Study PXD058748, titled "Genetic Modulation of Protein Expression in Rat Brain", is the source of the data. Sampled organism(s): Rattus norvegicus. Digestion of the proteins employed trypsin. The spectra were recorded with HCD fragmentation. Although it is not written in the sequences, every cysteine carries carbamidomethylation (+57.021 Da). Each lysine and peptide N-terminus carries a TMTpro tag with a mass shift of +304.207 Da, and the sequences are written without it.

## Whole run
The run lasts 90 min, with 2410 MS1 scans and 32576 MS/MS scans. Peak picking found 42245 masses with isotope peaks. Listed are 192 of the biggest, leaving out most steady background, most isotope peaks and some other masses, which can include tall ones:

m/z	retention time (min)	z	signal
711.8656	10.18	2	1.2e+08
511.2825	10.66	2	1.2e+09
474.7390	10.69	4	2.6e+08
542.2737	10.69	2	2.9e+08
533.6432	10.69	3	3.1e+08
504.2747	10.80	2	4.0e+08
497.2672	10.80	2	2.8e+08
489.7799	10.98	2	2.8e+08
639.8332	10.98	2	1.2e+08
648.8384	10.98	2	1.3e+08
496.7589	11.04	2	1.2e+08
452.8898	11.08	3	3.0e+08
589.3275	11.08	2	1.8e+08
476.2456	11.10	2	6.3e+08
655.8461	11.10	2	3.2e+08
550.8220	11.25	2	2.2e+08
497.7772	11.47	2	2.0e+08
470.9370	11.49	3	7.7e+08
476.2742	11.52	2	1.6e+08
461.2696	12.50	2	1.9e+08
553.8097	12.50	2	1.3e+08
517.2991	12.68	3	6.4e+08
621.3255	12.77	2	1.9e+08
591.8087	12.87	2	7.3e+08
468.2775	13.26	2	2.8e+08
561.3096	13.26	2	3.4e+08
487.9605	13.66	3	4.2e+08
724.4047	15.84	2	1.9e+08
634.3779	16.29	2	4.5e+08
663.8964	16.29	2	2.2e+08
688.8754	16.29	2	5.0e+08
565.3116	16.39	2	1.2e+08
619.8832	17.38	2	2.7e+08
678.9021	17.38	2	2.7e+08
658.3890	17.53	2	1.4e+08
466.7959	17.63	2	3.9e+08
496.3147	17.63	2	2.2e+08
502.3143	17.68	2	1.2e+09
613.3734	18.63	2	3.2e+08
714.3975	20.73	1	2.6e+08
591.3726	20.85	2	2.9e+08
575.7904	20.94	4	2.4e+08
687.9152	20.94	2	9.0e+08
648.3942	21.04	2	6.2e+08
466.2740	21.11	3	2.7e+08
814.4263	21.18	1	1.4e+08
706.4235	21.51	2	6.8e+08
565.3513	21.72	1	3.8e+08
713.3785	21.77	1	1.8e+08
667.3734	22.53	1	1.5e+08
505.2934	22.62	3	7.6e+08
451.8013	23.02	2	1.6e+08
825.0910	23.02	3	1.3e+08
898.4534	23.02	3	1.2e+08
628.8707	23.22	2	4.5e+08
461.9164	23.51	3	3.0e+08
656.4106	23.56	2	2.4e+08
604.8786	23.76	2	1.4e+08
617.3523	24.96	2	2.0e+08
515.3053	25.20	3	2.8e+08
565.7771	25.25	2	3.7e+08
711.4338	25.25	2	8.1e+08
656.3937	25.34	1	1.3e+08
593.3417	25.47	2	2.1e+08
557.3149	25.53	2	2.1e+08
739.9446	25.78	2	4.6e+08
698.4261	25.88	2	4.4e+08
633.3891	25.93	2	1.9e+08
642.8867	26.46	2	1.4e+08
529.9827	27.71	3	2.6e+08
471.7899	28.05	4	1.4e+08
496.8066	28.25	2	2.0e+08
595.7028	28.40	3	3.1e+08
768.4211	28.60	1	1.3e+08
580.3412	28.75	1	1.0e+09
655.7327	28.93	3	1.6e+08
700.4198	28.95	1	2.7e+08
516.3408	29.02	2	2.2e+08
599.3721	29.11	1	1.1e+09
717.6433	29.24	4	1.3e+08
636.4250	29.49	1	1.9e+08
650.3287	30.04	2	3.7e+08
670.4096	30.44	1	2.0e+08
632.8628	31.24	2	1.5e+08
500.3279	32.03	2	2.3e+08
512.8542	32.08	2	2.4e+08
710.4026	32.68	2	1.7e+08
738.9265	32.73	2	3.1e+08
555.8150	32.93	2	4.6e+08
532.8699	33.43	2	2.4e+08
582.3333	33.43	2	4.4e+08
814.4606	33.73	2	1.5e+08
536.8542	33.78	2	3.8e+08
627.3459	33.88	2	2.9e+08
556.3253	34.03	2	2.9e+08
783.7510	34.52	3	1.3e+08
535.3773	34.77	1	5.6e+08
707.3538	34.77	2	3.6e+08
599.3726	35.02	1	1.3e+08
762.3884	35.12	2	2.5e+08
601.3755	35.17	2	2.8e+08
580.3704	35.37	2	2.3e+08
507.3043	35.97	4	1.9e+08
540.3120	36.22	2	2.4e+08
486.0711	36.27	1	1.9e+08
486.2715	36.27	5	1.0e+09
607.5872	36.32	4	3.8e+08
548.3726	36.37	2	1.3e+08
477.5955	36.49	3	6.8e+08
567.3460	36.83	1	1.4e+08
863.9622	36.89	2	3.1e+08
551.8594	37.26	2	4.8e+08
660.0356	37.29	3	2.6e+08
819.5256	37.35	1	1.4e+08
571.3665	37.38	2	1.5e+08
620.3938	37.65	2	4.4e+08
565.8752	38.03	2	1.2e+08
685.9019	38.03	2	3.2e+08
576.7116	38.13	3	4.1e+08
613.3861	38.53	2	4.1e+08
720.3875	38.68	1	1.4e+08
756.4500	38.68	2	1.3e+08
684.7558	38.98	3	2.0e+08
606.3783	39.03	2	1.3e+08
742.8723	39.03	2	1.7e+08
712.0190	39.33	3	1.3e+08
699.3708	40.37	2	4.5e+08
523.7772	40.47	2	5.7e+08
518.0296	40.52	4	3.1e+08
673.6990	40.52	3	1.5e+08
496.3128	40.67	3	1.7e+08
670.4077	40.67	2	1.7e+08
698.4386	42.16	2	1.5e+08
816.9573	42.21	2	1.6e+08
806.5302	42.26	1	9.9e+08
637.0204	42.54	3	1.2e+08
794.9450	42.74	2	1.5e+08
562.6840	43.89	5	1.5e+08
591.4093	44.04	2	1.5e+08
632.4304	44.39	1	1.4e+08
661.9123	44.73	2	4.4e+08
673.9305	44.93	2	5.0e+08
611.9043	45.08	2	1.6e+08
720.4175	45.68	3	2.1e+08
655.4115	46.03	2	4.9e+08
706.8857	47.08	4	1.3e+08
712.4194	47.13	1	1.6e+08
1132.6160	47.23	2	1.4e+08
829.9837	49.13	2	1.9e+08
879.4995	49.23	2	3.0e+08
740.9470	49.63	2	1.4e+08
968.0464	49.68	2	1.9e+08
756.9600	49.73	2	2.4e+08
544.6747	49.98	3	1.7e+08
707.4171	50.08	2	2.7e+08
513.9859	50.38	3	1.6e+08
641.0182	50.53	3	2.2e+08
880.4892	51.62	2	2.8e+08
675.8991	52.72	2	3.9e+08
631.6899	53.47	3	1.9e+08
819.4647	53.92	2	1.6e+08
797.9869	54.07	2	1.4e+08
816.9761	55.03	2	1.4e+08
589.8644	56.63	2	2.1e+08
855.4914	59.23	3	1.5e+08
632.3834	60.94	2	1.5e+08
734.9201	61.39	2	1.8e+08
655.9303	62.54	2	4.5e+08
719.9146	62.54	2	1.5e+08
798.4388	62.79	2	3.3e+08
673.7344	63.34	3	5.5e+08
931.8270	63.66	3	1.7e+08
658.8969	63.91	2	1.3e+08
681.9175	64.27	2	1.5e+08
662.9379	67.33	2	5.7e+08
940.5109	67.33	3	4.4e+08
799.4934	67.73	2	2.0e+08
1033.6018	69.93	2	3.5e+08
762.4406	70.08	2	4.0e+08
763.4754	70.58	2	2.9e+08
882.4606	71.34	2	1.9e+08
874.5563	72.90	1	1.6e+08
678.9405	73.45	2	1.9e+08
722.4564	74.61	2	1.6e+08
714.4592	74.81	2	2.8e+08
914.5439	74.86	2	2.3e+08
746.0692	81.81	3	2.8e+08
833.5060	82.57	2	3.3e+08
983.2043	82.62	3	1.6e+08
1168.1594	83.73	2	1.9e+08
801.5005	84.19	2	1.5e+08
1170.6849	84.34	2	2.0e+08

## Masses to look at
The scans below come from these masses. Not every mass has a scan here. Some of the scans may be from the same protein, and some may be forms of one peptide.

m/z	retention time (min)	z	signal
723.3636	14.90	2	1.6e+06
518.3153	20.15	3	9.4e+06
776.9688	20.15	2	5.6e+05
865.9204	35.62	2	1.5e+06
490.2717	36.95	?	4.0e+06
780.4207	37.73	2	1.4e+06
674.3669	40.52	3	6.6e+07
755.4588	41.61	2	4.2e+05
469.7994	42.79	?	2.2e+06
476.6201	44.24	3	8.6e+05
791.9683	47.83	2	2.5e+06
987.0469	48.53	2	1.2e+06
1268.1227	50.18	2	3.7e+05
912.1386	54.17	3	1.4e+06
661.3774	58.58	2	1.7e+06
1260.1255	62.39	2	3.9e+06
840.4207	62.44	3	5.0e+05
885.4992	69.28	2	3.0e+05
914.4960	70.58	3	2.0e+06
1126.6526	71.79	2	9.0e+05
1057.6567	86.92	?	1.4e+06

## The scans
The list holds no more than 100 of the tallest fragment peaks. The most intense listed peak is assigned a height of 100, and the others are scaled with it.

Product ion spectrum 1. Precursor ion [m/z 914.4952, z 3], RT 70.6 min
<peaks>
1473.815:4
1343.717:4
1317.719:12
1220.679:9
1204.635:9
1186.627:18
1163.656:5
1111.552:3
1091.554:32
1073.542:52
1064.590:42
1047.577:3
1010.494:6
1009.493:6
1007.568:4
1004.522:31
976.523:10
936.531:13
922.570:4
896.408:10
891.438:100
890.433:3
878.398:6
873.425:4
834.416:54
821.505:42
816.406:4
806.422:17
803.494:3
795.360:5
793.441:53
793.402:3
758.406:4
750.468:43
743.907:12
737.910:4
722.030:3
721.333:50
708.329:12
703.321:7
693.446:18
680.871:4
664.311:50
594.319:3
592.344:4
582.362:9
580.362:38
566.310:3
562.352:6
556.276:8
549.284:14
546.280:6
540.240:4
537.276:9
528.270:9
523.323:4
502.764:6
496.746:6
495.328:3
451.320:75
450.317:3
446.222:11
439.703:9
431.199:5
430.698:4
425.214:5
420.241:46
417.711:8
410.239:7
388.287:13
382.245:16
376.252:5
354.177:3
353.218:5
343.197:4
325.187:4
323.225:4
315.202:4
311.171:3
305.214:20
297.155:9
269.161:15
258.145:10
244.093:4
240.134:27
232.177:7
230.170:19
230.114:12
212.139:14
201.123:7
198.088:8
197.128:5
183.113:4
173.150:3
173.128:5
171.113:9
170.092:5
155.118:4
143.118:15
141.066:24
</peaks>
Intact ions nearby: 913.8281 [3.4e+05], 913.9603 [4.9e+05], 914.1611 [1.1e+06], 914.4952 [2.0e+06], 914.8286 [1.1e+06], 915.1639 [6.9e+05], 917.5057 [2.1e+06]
Peptide: DEDGLGISIIGM[+15.9949]GVGADAGLEK
Conf.: high
Explained peaks: 891.44 -> b6 | 451.32 -> y1 | 834.42 -> b5 | 1073.54 -> b8-H2O | 664.31 -> b3 | 721.33 -> b4 | 420.24 -> b1 | 750.47 -> y4 | 1064.59 -> y8 | 821.51 -> y5 | 580.36 -> y2 | 1091.55 -> b8 | 1004.52 -> b7 | 240.13 -> int(GIS-H2O) | 305.21 -> cleaved tag | 693.45 -> y3 | 1186.63 -> b9-H2O | 806.42 -> a5 | 143.12 -> int(GL-CO) | 549.28 -> b2 | 936.53 -> y6 | 1317.72 -> b10 | 258.15 -> int(GIS) | 976.52 -> a7 | 1220.68 -> y10 | 1204.64 -> b9 | 171.11 -> int(GL) | 703.32 -> b4-H2O | 201.12 -> int(IS) | 562.35 -> y2-H2O | 1163.66 -> y9 | 173.13 -> int(IS-CO) | 1007.57 -> y7 | 244.09 -> int(GAD) | 873.43 -> b6-H2O | 1473.82 -> y13-CH4SO | 183.11 -> int(IS-H2O) | 816.41 -> b5-H2O | 803.49 -> y5-H2O

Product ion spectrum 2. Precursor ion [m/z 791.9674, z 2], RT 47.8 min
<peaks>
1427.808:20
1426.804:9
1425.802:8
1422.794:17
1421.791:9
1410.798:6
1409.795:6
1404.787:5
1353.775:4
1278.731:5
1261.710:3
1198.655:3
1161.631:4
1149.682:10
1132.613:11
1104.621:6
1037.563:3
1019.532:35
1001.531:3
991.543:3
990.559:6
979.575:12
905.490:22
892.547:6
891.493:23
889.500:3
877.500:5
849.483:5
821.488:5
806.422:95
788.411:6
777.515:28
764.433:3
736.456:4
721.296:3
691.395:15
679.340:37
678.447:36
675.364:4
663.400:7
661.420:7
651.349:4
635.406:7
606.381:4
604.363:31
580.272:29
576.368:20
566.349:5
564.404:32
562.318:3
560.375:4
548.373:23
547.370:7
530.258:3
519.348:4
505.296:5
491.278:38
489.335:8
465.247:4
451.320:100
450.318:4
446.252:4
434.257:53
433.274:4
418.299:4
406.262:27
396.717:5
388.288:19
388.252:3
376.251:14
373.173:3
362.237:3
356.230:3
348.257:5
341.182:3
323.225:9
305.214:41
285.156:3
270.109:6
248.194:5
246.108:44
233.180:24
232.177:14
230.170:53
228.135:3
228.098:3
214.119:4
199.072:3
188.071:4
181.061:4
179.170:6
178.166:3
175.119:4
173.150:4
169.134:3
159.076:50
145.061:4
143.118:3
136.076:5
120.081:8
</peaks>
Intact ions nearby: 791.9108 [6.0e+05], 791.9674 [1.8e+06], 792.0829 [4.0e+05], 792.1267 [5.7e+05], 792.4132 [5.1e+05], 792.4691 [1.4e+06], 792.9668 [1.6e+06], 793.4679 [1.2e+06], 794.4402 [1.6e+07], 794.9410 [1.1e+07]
Peptide: EGLSDVNLK
Conf.: very high
Explained peaks: 451.32 -> y1 | 806.42 -> b5 | 434.26 -> b1 | 305.21 -> cleaved tag | 491.28 -> b2 | 678.45 -> y3 | 1019.53 -> b7 | 564.40 -> y2 | 604.36 -> b3 | 777.52 -> y4 | 406.26 -> a1 | 905.49 -> b6 | 576.37 -> a3 | 691.40 -> b4 | 979.58 -> y6 | 1132.61 -> b8 | 1149.68 -> y8 | 661.42 -> y3-NH3 | 663.40 -> a4 | 788.41 -> b5-H2O | 1104.62 -> a8 | 892.55 -> y5 | 877.50 -> a6 | 214.12 -> int(VN) | 1001.53 -> b7-H2O | 228.14 -> int(NL) | 991.54 -> a7 | 373.17 -> int(GLSD)

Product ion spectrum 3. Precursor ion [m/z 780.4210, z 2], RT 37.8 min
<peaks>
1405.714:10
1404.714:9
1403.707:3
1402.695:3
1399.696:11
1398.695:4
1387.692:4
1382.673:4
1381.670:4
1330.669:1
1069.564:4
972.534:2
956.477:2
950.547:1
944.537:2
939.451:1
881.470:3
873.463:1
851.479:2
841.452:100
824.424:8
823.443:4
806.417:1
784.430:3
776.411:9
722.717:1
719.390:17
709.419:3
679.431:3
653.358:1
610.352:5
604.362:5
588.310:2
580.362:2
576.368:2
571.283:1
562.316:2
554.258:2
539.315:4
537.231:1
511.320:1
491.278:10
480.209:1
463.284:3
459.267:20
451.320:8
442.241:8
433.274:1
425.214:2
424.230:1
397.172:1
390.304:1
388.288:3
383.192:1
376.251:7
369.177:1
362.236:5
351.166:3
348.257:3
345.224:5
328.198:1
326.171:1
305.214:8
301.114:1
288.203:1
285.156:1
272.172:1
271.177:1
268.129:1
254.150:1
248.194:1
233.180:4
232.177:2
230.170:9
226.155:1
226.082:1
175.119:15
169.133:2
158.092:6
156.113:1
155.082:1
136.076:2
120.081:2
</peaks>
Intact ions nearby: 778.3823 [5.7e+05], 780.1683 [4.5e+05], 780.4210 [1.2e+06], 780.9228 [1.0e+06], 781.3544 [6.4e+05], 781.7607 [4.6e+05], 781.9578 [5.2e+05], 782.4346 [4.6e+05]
Peptide: GELDGPVENGLR
Conf.: very high
Explained peaks: 841.45 -> y8 | 459.27 -> y4 | 719.39 -> b4 | 175.12 -> y1 | 491.28 -> b2 | 776.41 -> b5 | 824.42 -> y8-NH3 | 442.24 -> y4-NH3 | 305.21 -> cleaved tag | 158.09 -> y1-NH3 | 362.24 -> b1 | 604.36 -> b3 | 345.22 -> y3 | 1069.56 -> y10 | 823.44 -> y8-H2O | 463.28 -> a2 | 784.43 -> y7 | 956.48 -> y9 | 972.53 -> b7 | 944.54 -> a7 | 576.37 -> a3 | 588.31 -> y5 | 369.18 -> int(DGPV) | 328.20 -> y3-NH3 | 285.16 -> int(NGL) | 571.28 -> y5-NH3 | 383.19 -> int(LDGP) | 326.17 -> int(PVE) | 155.08 -> int(GP) | 254.15 -> int(GPV) | 271.18 -> y2-NH3 | 288.20 -> y2 | 873.46 -> b6 | 939.45 -> y9-NH3 | 301.11 -> int(ENG)

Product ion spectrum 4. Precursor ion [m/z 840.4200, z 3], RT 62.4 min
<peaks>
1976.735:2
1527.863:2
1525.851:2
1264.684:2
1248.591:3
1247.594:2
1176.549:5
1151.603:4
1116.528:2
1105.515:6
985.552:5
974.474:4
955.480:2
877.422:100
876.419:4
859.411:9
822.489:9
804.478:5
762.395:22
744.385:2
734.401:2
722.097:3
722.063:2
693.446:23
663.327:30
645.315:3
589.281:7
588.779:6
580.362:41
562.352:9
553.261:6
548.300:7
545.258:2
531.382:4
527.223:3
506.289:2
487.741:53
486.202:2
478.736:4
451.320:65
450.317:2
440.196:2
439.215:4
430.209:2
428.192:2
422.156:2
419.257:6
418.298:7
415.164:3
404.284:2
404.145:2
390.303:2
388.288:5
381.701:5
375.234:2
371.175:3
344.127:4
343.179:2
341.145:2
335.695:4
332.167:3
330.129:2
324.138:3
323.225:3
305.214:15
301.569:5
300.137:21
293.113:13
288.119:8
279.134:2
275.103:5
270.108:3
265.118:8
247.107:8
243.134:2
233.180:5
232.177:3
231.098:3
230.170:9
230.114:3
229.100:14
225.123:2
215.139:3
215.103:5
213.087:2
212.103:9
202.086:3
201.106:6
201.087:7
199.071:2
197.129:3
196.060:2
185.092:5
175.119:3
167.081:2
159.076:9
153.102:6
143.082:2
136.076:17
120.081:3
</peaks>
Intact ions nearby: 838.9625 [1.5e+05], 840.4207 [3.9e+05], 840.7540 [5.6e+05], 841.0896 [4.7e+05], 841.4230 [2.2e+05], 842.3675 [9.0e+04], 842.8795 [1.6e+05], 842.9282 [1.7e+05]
Peptide: NEDVDPMAASAEYELEK
Conf.: very high
Explained peaks: 877.42 -> b5 | 451.32 -> y1 | 580.36 -> y2 | 663.33 -> b3 | 693.45 -> y3 | 762.40 -> b4 | 300.14 -> int(PMA) | 136.08 -> imm Y | 305.21 -> cleaved tag | 229.10 -> int(PM) | 293.11 -> int(EY) | 212.10 -> int(AAS-H2O) | 159.08 -> int(AS) | 562.35 -> y2-H2O | 822.49 -> y4 | 859.41 -> b5-H2O | 265.12 -> int(EY-CO) | 288.12 -> int(SAE) | 201.09 -> int(AE) | 548.30 -> b2 | 201.11 -> int(PM-CO) | 1105.52 -> b7 | 419.26 -> b1 | 185.09 -> int(DP-CO) | 1176.55 -> b8 | 275.10 -> int(EY-H2O) | 215.10 -> int(DV) | 804.48 -> y4-H2O | 985.55 -> y5 | 974.47 -> b6 | 344.13 -> int(DPM) | 371.18 -> int(PMAA) | 230.11 -> int(AAS) | 415.16 -> int(DPMA) | 270.11 -> int(SAE-H2O) | 645.32 -> b3-H2O | 1248.59 -> b9 13C | 215.14 -> int(EL-CO) | 1247.59 -> b9 | 330.13 -> int(DVD) | 225.12 -> int(EL-H2O) | 213.09 -> int(DP) | 143.08 -> int(AA) | 422.16 -> int(EYE) | 243.13 -> int(EL) | 734.40 -> a4 | 404.15 -> int(EYE-H2O) | 744.39 -> b4-H2O

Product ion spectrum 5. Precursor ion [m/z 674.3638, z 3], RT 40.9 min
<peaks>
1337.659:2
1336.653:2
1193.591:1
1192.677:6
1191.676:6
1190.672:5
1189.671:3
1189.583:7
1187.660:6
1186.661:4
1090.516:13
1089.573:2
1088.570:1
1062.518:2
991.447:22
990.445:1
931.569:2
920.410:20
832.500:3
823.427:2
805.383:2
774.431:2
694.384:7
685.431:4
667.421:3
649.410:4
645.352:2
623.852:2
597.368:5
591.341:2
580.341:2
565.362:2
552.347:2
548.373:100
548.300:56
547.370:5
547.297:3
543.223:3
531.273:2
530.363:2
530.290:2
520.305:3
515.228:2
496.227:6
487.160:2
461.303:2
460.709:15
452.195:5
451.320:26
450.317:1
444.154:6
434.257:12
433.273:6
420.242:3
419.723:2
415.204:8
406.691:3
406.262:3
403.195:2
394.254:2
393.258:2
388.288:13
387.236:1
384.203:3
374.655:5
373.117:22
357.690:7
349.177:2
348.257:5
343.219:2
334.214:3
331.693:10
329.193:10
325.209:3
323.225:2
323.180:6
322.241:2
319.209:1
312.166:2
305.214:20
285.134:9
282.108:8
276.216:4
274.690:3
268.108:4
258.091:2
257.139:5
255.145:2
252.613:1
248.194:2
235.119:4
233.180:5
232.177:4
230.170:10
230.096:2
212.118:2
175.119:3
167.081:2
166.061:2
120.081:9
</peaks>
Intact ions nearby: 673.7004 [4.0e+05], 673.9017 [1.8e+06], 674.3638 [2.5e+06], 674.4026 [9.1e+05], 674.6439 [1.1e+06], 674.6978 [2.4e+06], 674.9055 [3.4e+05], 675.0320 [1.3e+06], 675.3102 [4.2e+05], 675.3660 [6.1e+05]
Peptide: ENPCDAVVFHPK
Conf.: very high
Explained peaks: 548.37 -> y2 | 548.30 -> b2 | 451.32 -> y1 | 991.45 -> b6 | 373.12 -> int(PCD) | 305.21 -> cleaved tag | 920.41 -> b5 | 1090.52 -> b7 | 434.26 -> b1 | 120.08 -> imm F | 285.13 -> int(FH) | 1189.58 -> b8 | 444.15 -> int(PCDA) | 257.14 -> int(FH-CO) | 235.12 -> int(HP) | 685.43 -> y3 | 274.69 -> y2²⁺ | 406.26 -> a1 | 667.42 -> y3-H2O | 832.50 -> y4 | 520.31 -> a2 | 384.20 -> int(VFH) | 543.22 -> int(PCDAV) | 805.38 -> b4 | 343.22 -> y3²⁺ | 258.09 -> int(PC) | 531.27 -> b2-NH3 | 530.36 -> y2-H2O | 931.57 -> y5 | 645.35 -> b3 | 530.29 -> b2-H2O | 487.16 -> int(NPCD) | 1062.52 -> a7 | 1337.66 -> b9 13C | 230.10 -> int(PC-CO) | 1336.65 -> b9

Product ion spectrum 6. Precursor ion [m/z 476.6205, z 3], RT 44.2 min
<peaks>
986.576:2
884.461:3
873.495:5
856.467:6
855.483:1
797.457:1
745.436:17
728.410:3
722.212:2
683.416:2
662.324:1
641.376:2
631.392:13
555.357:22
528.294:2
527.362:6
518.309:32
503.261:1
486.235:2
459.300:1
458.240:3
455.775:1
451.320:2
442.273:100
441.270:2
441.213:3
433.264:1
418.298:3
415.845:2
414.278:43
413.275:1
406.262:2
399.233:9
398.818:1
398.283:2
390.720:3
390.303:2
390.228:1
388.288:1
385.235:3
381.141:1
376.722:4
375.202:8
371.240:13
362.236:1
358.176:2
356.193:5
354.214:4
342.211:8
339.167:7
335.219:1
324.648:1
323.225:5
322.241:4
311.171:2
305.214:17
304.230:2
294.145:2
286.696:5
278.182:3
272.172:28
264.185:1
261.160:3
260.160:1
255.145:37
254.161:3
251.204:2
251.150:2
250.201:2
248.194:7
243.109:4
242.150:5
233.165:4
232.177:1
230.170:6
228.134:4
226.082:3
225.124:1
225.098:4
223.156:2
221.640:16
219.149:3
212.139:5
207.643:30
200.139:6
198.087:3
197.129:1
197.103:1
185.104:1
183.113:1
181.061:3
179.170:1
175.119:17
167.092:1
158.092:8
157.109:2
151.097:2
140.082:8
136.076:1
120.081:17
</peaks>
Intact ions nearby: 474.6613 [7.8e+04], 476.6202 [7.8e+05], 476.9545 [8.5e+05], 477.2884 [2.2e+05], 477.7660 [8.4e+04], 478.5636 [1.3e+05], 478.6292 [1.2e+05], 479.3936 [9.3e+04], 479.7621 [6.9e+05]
Peptide: HLQNLFVPR
Conf.: very high
Explained peaks: 442.27 -> b1 | 414.28 -> a1 | 255.15 -> y2-NH3 | 518.31 -> y4 | 272.17 -> y2 | 555.36 -> b2 | 175.12 -> y1 | 305.21 -> cleaved tag | 745.44 -> y6 | 120.08 -> imm F | 221.64 -> b1²⁺ | 631.39 -> y5 | 371.24 -> y3 | 399.23 -> b4²⁺ | 375.20 -> int(NLF) | 342.21 -> b3²⁺ | 158.09 -> y1-NH3 | 200.14 -> int(NL-CO) | 527.36 -> a2 | 856.47 -> y7-NH3 | 873.50 -> y7 | 356.19 -> int(LQN) | 242.15 -> int(LQ) | 243.11 -> int(QN) | 228.13 -> int(NL) | 354.21 -> y3-NH3 | 233.17 -> int(LF-CO) | 728.41 -> y6-NH3 | 254.16 -> y2-H2O | 261.16 -> int(LF) | 278.18 -> b2²⁺ | 390.72 -> b4-NH3²⁺ | 986.58 -> y8 | 157.11 -> y1-H2O | 683.42 -> b3 | 455.78 -> b5²⁺ | 197.13 -> int(VP) | 503.26 -> int(QNLF) | 390.23 -> b4-H2O²⁺ | 797.46 -> b4

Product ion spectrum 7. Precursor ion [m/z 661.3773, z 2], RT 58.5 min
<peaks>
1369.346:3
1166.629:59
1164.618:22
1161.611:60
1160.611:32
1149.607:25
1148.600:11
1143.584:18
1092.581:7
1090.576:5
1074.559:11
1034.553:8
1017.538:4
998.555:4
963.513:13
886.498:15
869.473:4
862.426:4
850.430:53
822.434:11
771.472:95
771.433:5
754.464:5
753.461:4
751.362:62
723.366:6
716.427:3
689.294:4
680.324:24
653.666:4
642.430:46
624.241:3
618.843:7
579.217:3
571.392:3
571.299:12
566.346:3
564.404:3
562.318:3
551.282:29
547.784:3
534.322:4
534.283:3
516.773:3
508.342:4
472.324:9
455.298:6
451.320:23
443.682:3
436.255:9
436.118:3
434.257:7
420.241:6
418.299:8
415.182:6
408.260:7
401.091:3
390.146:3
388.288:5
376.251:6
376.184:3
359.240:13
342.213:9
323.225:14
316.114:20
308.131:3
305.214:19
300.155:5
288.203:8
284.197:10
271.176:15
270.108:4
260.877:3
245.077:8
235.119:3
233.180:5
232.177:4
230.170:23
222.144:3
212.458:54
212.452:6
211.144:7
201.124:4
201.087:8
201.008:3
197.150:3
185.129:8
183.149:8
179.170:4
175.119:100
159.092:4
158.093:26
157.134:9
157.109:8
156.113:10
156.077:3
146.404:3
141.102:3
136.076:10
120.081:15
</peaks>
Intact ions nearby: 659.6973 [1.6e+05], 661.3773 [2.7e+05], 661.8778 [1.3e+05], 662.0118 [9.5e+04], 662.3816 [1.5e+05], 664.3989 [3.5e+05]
Peptide: MDEAVLALR
Conf.: very high
Explained peaks: 175.12 -> y1 | 771.47 -> y7 | 751.36 -> b4 | 850.43 -> b5 | 642.43 -> y6 | 551.28 -> b2 | 158.09 -> y1-NH3 | 680.32 -> b3 | 316.11 -> int(DEA) | 305.21 -> cleaved tag | 271.18 -> y2-NH3 | 886.50 -> y8 | 963.51 -> b6 | 359.24 -> y3 | 822.43 -> a5 | 284.20 -> int(AVL) | 436.26 -> b1 | 342.21 -> y3-NH3 | 157.13 -> int(LA-CO) | 472.32 -> y4 | 288.20 -> y2 | 201.09 -> int(EA) | 157.11 -> y1-H2O | 245.08 -> int(DE) | 185.13 -> int(LA) | 1034.55 -> b7 | 408.26 -> a1 | 455.30 -> y4-NH3 | 723.37 -> a4 | 415.18 -> int(DEAV) | 300.16 -> int(EAV) | 753.46 -> y7-H2O | 869.47 -> y8-NH3 | 571.39 -> y5

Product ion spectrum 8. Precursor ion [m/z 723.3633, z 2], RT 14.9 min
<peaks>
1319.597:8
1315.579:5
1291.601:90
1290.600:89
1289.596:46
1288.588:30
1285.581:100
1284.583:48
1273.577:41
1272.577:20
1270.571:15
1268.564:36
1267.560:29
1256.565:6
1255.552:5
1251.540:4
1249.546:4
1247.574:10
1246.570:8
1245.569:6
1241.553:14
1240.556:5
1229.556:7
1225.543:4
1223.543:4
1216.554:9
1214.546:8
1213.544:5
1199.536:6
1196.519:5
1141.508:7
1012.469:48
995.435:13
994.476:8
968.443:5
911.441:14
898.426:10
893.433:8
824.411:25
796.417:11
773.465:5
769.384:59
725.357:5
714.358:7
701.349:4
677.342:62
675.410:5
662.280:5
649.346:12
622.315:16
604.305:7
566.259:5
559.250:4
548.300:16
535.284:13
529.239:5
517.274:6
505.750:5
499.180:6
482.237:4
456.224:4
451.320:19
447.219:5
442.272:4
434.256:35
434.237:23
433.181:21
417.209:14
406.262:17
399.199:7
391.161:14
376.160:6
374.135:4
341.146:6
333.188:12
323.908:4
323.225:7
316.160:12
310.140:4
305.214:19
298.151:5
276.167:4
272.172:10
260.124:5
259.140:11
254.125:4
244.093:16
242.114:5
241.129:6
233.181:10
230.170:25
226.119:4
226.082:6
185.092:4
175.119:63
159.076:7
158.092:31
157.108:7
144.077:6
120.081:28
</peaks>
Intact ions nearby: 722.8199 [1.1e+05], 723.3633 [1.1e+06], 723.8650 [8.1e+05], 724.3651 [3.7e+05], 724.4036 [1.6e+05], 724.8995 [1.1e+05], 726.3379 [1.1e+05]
Peptide: ENEFSTTGTR
Conf.: very high
Explained peaks: 175.12 -> y1 | 677.34 -> b3 | 769.38 -> y7 | 1012.47 -> y9 | 434.26 -> b1 | 158.09 -> y1-NH3 | 120.08 -> imm F | 824.41 -> b4 | 434.24 -> y4 | 305.21 -> cleaved tag | 406.26 -> a1 | 548.30 -> b2 | 622.32 -> y6 | 417.21 -> y4-NH3 | 911.44 -> b5 | 391.16 -> int(NEF) | 995.44 -> y9-NH3 | 535.28 -> y5 | 316.16 -> y3-NH3 | 649.35 -> a3 | 333.19 -> y3 | 259.14 -> y2-NH3 | 796.42 -> a4 | 898.43 -> y8 | 893.43 -> b5-H2O | 994.48 -> b6-H2O | 714.36 -> prec-H2O²⁺ | 157.11 -> y1-H2O | 604.31 -> y6-H2O | 517.27 -> y5-H2O | 242.11 -> int(TTG-H2O) | 260.12 -> int(TTG) | 276.17 -> y2

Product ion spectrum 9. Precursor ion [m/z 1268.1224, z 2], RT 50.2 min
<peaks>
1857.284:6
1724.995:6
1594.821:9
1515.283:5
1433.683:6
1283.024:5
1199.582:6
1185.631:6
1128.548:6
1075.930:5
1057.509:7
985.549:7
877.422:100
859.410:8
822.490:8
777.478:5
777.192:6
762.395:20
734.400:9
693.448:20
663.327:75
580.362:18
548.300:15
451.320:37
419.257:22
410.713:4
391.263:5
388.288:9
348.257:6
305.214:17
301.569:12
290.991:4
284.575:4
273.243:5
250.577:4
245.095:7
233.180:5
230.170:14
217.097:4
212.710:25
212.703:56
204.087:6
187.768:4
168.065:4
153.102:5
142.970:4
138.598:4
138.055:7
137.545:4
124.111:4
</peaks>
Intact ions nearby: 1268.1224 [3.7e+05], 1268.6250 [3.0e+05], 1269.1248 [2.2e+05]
Against scan 4, this peptide measures about 15.99 Da heavier. The peaks in common include that scan's b3, b4, b5, y1, y2, y3, y4 and y5.
Peptide: NEDVDPM[+15.9949]AASAEYELEK
Conf.: very high
Explained peaks: 877.42 -> b5 | 663.33 -> b3 | 451.32 -> y1 | 419.26 -> b1 | 762.40 -> b4 | 693.45 -> y3 | 580.36 -> y2 | 305.21 -> cleaved tag | 548.30 -> b2 | 734.40 -> a4 | 1594.82 -> y12-CH4SO | 859.41 -> b5-H2O | 822.49 -> y4 | 245.10 -> int(PM[+15.9949]) | 985.55 -> y5 | 1057.51 -> b7-CH4SO | 1185.63 -> y7 | 1199.58 -> b9-CH4SO | 1128.55 -> b8-CH4SO | 391.26 -> a1

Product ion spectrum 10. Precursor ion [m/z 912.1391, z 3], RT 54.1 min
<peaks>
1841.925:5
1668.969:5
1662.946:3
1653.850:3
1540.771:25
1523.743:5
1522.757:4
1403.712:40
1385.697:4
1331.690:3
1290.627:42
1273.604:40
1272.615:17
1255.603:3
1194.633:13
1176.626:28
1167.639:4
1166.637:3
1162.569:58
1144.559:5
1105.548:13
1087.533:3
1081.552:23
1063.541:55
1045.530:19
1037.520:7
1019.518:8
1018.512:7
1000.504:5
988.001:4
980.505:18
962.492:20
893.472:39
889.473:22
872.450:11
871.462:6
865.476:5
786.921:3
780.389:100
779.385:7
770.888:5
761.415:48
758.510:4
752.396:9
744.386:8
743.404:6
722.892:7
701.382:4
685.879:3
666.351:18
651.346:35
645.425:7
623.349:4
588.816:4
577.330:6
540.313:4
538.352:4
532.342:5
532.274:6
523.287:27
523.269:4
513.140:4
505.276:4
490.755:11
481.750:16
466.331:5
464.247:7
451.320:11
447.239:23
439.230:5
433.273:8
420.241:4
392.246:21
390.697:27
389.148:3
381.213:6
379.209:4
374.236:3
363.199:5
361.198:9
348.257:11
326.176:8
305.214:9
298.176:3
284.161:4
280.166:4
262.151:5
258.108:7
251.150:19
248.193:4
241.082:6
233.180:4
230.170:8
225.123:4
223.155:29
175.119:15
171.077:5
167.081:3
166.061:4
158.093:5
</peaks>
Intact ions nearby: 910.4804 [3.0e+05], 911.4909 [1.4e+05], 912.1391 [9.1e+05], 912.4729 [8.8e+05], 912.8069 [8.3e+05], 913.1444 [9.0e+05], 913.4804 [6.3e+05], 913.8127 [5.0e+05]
Peptide: SMQELSTIHIQGSEQPSLTTSR
Conf.: very high
Explained peaks: 780.39 -> b4 | 1162.57 -> y11 | 1063.54 -> b7-H2O | 761.42 -> y7 | 1290.63 -> y12 | 1403.71 -> y13 | 1273.60 -> y12-NH3 | 893.47 -> b5 | 651.35 -> b3 | 223.16 -> int(IH-CO) | 1176.63 -> b8-H2O | 523.29 -> b2 | 1540.77 -> y14 | 1081.55 -> b7 | 889.47 -> y8 | 392.25 -> b1 | 962.49 -> b6-H2O | 251.15 -> int(IH) | 666.35 -> b9²⁺ | 980.51 -> b6 | 1272.62 -> y12-H2O | 175.12 -> y1 | 1194.63 -> b8 | 1105.55 -> y10 | 872.45 -> y8-NH3 | 752.40 -> a4 | 305.21 -> cleaved tag | 1019.52 -> y9 13C | 744.39 -> y7-NH3 | 464.25 -> y4 | 1018.51 -> y9 | 722.89 -> b10²⁺ | 258.11 -> int(QE) | 871.46 -> y8-H2O | 743.40 -> y7-H2O | 577.33 -> y5 | 381.21 -> y7²⁺ | 363.20 -> y3 | 158.09 -> y1-NH3 | 1841.93 -> y17 | 1523.74 -> y14-NH3 | 1144.56 -> y11-H2O | 770.89 -> y14²⁺ | 865.48 -> a5 | 1000.50 -> y9-H2O | 439.23 -> int(STIH) | 262.15 -> y2 | 1385.70 -> y13-H2O | 280.17 -> y5-H2O²⁺ | 1522.76 -> y14-H2O | 505.28 -> b2-H2O | 623.35 -> a3 | 379.21 -> int(HIQ) | 1167.64 -> a8 13C | 1166.64 -> a8 | 1331.69 -> b9 | 1653.85 -> y15 | 389.15 -> int(MQE) | 1087.53 -> y10-H2O | 298.18 -> int(PSL) | 786.92 -> b11²⁺

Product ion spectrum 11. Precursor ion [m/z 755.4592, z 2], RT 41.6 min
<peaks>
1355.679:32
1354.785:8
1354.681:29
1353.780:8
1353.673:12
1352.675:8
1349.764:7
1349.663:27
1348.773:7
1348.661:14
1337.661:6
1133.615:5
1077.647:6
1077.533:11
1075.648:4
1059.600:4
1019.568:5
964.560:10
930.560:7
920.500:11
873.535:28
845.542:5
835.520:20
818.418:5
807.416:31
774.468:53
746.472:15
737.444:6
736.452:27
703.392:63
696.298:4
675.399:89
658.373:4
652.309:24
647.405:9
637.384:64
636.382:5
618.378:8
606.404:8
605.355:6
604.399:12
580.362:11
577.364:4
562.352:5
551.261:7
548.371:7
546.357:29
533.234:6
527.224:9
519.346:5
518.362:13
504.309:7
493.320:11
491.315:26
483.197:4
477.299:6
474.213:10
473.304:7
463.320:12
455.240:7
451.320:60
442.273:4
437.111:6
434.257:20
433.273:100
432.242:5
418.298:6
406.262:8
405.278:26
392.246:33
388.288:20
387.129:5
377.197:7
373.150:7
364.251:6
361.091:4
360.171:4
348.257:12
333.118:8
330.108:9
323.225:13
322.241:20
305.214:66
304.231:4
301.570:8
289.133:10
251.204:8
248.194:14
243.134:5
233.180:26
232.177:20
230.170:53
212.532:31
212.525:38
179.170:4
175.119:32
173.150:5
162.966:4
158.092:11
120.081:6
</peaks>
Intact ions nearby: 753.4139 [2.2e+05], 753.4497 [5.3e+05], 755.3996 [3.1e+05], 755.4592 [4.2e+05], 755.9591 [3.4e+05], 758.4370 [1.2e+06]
Peptide: QLEVVGEK
Conf.: very high
Explained peaks: 433.27 -> b1 | 675.40 -> b3 | 305.21 -> cleaved tag | 637.38 -> y3 | 451.32 -> y1 | 774.47 -> b4 | 546.36 -> b2 | 873.54 -> b5 | 736.45 -> y4 | 405.28 -> a1 | 835.52 -> y5 | 746.47 -> a4 | 518.36 -> a2 | 580.36 -> y2 | 964.56 -> y6 | 647.41 -> a3 | 930.56 -> b6 | 1077.65 -> y7 | 845.54 -> a5 | 562.35 -> y2-H2O | 658.37 -> b3-NH3 | 1059.60 -> b7

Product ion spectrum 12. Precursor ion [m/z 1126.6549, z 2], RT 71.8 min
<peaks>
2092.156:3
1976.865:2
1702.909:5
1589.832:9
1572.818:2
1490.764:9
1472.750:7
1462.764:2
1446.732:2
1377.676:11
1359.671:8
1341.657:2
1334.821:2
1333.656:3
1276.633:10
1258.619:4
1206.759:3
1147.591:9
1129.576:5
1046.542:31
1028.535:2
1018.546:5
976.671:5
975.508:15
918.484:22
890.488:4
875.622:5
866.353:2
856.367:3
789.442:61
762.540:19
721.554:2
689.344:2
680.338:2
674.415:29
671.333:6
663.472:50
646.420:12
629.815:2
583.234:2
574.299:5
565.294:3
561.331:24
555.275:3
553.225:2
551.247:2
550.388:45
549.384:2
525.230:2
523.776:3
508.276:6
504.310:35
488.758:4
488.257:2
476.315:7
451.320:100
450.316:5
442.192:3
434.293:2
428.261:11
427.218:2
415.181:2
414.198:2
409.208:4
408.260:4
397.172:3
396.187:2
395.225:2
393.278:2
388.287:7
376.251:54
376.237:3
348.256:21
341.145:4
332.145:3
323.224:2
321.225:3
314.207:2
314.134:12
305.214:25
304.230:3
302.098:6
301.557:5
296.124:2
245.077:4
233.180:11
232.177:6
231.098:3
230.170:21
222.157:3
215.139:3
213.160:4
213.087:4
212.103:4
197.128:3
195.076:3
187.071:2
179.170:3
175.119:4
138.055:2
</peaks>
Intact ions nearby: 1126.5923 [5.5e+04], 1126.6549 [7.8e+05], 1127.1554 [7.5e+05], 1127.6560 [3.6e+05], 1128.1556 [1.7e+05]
Peptide: AQGLDEGATETLVLVK
Conf.: very high
Explained peaks: 451.32 -> y1 | 789.44 -> b5 | 376.25 -> b1 | 663.47 -> y3 | 550.39 -> y2 | 504.31 -> b2 | 1046.54 -> b8 | 674.42 -> b4 | 305.21 -> cleaved tag | 561.33 -> b3 | 918.48 -> b6 | 348.26 -> a1 | 762.54 -> y4 | 975.51 -> b7 | 646.42 -> a4 | 314.13 -> int(TET-H2O) | 1377.68 -> b11 | 1276.63 -> b10 | 1589.83 -> b13 | 1147.59 -> b9 | 1490.76 -> b12 | 1359.67 -> b11-H2O | 476.32 -> a2 | 1472.75 -> b12-H2O | 302.10 -> int(DEG) | 1018.55 -> a8 | 875.62 -> y5 | 1129.58 -> b9-H2O | 976.67 -> y6 | 1702.91 -> b14 | 245.08 -> int(DE) | 213.16 -> int(LV) | 213.09 -> int(TE-H2O) | 890.49 -> a6 | 1258.62 -> b10-H2O | 332.15 -> int(TET) | 231.10 -> int(TE) | 215.14 -> int(TL) | 197.13 -> int(TL-H2O) | 1206.76 -> y8 | 414.20 -> int(QGLD) | 1462.76 -> a12 | 434.29 -> y1-NH3 | 1334.82 -> y10 | 314.21 -> int(TLV) | 415.18 -> int(GLDE) | 1572.82 -> b13-NH3 | 187.07 -> int(EG) | 1028.54 -> b8-H2O

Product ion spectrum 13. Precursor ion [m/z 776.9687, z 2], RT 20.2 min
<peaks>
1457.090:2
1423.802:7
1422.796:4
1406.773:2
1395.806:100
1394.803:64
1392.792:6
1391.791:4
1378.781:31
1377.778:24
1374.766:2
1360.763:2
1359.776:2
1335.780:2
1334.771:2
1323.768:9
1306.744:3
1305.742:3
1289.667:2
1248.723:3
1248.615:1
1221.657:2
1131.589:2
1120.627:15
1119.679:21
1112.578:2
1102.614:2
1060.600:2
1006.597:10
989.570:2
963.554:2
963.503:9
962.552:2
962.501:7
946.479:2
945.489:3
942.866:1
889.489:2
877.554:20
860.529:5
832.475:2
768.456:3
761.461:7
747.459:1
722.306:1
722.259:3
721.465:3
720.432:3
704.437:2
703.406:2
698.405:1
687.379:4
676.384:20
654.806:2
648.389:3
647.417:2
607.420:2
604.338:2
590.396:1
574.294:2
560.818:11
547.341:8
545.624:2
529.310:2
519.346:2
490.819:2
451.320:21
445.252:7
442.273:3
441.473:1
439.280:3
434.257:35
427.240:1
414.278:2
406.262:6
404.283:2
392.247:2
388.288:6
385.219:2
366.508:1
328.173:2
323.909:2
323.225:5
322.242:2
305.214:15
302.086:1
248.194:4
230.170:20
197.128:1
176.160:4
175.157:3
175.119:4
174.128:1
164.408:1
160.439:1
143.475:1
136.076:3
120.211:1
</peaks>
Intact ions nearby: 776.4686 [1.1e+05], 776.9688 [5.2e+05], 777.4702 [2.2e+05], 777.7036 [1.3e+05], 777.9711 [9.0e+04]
Peptide: EIEVGGGRK
Conf.: very high
Explained peaks: 434.26 -> b1 | 451.32 -> y1 | 1119.68 -> y8 | 676.38 -> b3 | 877.55 -> y6 | 305.21 -> cleaved tag | 1006.60 -> y7 | 547.34 -> b2 | 761.46 -> y5-NH3 | 406.26 -> a1 | 860.53 -> y6-NH3 | 768.46 -> prec-NH3²⁺ | 721.47 -> y4 | 648.39 -> a3 | 439.28 -> y6²⁺ | 704.44 -> y4-NH3 | 519.35 -> a2 | 1102.61 -> b8 | 607.42 -> y2 | 832.48 -> b5 | 328.17 -> int(GGGR) | 647.42 -> y3-NH3 | 989.57 -> y7-NH3 | 889.49 -> b6 | 590.40 -> y2-NH3

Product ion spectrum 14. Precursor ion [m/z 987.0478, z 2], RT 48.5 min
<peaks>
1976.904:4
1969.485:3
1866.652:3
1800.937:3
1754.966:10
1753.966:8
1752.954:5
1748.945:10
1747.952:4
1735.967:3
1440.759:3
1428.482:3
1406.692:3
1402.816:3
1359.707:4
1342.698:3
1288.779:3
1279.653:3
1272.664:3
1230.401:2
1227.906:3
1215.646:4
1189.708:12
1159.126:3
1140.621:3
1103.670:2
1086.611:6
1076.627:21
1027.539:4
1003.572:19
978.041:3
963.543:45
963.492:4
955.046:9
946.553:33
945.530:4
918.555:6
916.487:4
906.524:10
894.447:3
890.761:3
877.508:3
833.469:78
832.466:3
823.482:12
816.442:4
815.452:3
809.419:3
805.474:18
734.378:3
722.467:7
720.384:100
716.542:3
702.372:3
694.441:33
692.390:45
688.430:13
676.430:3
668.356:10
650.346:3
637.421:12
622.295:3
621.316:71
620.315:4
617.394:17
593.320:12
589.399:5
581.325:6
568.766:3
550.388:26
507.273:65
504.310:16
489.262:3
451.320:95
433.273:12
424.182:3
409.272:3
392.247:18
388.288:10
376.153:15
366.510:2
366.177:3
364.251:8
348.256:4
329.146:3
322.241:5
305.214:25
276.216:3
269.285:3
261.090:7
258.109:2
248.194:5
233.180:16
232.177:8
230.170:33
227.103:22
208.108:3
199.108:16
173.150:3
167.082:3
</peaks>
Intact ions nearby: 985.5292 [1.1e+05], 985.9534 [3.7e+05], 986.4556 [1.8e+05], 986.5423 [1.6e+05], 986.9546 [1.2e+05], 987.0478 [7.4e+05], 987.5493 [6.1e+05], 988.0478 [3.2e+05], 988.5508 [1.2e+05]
Peptide: SDNVLLGM[+15.9949]EGSVK
Conf.: very high
Explained peaks: 720.38 -> b4 | 451.32 -> y1 | 833.47 -> b5 | 621.32 -> b3 | 507.27 -> b2 | 692.39 -> a4 | 963.54 -> y7-CH4SO | 946.55 -> b6 | 694.44 -> y4 | 550.39 -> y2 | 305.21 -> cleaved tag | 1076.63 -> y8-CH4SO | 1003.57 -> b7 | 805.47 -> y5-H2O | 392.25 -> b1 | 823.48 -> y5 | 593.32 -> a3 | 1189.71 -> y9-CH4SO | 637.42 -> y3 | 906.52 -> y6-CH4SO | 955.05 -> prec-CH4SO²⁺ | 364.25 -> a1 | 918.56 -> a6 | 1086.61 -> b8-CH4SO | 1027.54 -> y7 | 816.44 -> b5-NH3 | 1215.65 -> b9-CH4SO | 1359.71 -> b11-CH4SO | 489.26 -> b2-H2O | 1140.62 -> y8 | 978.04 -> prec-H2O²⁺ | 676.43 -> y4-H2O | 329.15 -> int(DNV) | 702.37 -> b4-H2O | 1402.82 -> y11-CH4SO | 1288.78 -> y10-CH4SO | 1279.65 -> b9 | 1406.69 -> b11-NH3 | 815.45 -> b5-H2O

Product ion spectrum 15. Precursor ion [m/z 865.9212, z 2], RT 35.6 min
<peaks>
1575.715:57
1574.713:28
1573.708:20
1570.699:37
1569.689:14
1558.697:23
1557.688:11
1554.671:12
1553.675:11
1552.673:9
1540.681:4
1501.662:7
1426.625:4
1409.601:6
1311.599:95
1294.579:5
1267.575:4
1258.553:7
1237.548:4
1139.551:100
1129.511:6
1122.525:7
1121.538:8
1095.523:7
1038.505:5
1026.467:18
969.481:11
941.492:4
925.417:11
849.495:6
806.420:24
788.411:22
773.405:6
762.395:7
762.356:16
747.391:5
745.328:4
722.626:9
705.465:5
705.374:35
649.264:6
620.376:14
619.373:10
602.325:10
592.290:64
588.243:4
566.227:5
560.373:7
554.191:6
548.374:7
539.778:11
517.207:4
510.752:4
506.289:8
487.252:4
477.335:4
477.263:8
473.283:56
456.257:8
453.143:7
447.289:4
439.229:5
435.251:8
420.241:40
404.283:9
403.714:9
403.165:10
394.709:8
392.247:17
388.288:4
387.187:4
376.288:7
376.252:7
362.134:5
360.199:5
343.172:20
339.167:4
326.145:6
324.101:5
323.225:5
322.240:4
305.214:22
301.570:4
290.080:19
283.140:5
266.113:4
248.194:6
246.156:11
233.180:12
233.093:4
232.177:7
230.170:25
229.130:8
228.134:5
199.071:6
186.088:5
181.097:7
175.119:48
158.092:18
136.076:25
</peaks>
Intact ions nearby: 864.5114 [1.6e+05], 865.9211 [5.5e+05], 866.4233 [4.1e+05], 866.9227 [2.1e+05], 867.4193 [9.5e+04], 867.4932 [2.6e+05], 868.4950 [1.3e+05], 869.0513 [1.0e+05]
Peptide: DGDITYCELNAR
Conf.: very high
Explained peaks: 1139.55 -> y9 | 1311.60 -> y11 | 592.29 -> b3 | 473.28 -> y4 | 175.12 -> y1 | 420.24 -> b1 | 705.37 -> b4 | 136.08 -> imm Y | 806.42 -> b5 | 788.41 -> b5-H2O | 305.21 -> cleaved tag | 343.17 -> y3-NH3 | 290.08 -> int(CE) | 158.09 -> y1-NH3 | 1026.47 -> y8 | 392.25 -> a1 | 762.36 -> y6 | 969.48 -> b6 | 925.42 -> y7 | 246.16 -> y2 | 403.17 -> int(CEL) | 602.33 -> y5 | 477.26 -> b2 | 229.13 -> y2-NH3 | 1121.54 -> y9-H2O | 456.26 -> y4-NH3 | 453.14 -> int(YCE) | 1122.53 -> y9-NH3 | 1258.55 -> b8 | 1129.51 -> b7 | 554.19 -> int(TYCE) | 324.10 -> int(YC) | 228.13 -> int(LN) | 566.23 -> int(YCEL) | 360.20 -> y3 | 186.09 -> int(NA) | 1294.58 -> y11-NH3 | 1237.55 -> y10-NH3 | 745.33 -> y6-NH3 | 517.21 -> int(CELN) | 941.49 -> a6 | 387.19 -> int(GDIT)

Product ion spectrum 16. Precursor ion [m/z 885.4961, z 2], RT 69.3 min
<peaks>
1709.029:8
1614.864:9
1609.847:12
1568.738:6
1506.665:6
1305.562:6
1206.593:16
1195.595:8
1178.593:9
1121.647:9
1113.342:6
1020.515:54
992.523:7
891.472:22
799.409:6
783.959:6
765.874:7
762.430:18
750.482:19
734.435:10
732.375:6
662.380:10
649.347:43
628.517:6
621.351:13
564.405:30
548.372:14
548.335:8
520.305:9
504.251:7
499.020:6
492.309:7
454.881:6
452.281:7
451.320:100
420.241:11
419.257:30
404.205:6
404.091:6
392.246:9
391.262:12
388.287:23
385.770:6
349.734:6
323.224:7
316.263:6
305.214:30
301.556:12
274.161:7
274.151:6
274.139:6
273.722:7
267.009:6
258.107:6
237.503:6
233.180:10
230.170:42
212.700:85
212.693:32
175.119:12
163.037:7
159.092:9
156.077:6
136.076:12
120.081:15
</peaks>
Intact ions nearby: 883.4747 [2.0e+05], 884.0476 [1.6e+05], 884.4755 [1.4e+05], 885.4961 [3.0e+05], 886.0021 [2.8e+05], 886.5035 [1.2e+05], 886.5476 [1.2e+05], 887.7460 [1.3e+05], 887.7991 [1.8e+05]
Peptide: NTELEEWLK
Conf.: very high
Explained peaks: 451.32 -> y1 | 1020.52 -> b6 | 649.35 -> b3 | 564.41 -> y2 | 305.21 -> cleaved tag | 419.26 -> b1 | 891.47 -> b5 | 750.48 -> y3 | 762.43 -> b4 | 1206.59 -> b7 | 621.35 -> a3 | 391.26 -> a1 | 734.44 -> a4 | 1121.65 -> y6 | 159.09 -> imm W | 520.31 -> b2 | 1178.59 -> a7 | 492.31 -> a2 | 992.52 -> a6

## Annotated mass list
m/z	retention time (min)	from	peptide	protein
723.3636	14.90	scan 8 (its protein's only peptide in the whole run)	ENEFSTTGTR	Zfp638 (rests on one peptide)
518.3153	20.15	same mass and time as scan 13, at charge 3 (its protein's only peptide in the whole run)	EIEVGGGRK	Rps7 (rests on one peptide)
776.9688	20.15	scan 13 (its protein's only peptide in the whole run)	EIEVGGGRK	Rps7 (rests on one peptide)
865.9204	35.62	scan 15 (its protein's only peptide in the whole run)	DGDITYCELNAR	Nrxn2 (rests on one peptide)
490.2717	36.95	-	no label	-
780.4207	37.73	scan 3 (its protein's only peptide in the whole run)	GELDGPVENGLR	Ppp1r16b (rests on one peptide)
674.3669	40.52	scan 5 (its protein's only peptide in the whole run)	ENPCDAVVFHPK	Hmbs (rests on one peptide)
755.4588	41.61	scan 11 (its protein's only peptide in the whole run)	QLEVVGEK	Pomt1 (rests on one peptide)
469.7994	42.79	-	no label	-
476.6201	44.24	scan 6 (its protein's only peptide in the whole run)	HLQNLFVPR	Ralgapb (rests on one peptide)
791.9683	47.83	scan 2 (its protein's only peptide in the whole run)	EGLSDVNLK	Eef1akmt2 (rests on one peptide)
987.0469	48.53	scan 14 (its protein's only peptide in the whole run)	SDNVLLGM[+15.9949]EGSVK	Pak2 (rests on one peptide)
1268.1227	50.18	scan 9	NEDVDPM[+15.9949]AASAEYELEK	Ppp1r9b
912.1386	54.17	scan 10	SMQELSTIHIQGSEQPSLTTSR	Kcnd3
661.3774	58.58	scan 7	MDEAVLALR	Gcn1
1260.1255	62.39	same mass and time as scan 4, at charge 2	NEDVDPMAASAEYELEK	Ppp1r9b
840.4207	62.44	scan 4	NEDVDPMAASAEYELEK	Ppp1r9b
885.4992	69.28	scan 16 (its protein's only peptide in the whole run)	NTELEEWLK	Nbn (rests on one peptide)
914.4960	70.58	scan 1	DEDGLGISIIGM[+15.9949]GVGADAGLEK	Ppp1r9a
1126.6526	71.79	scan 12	AQGLDEGATETLVLVK	Ptk7
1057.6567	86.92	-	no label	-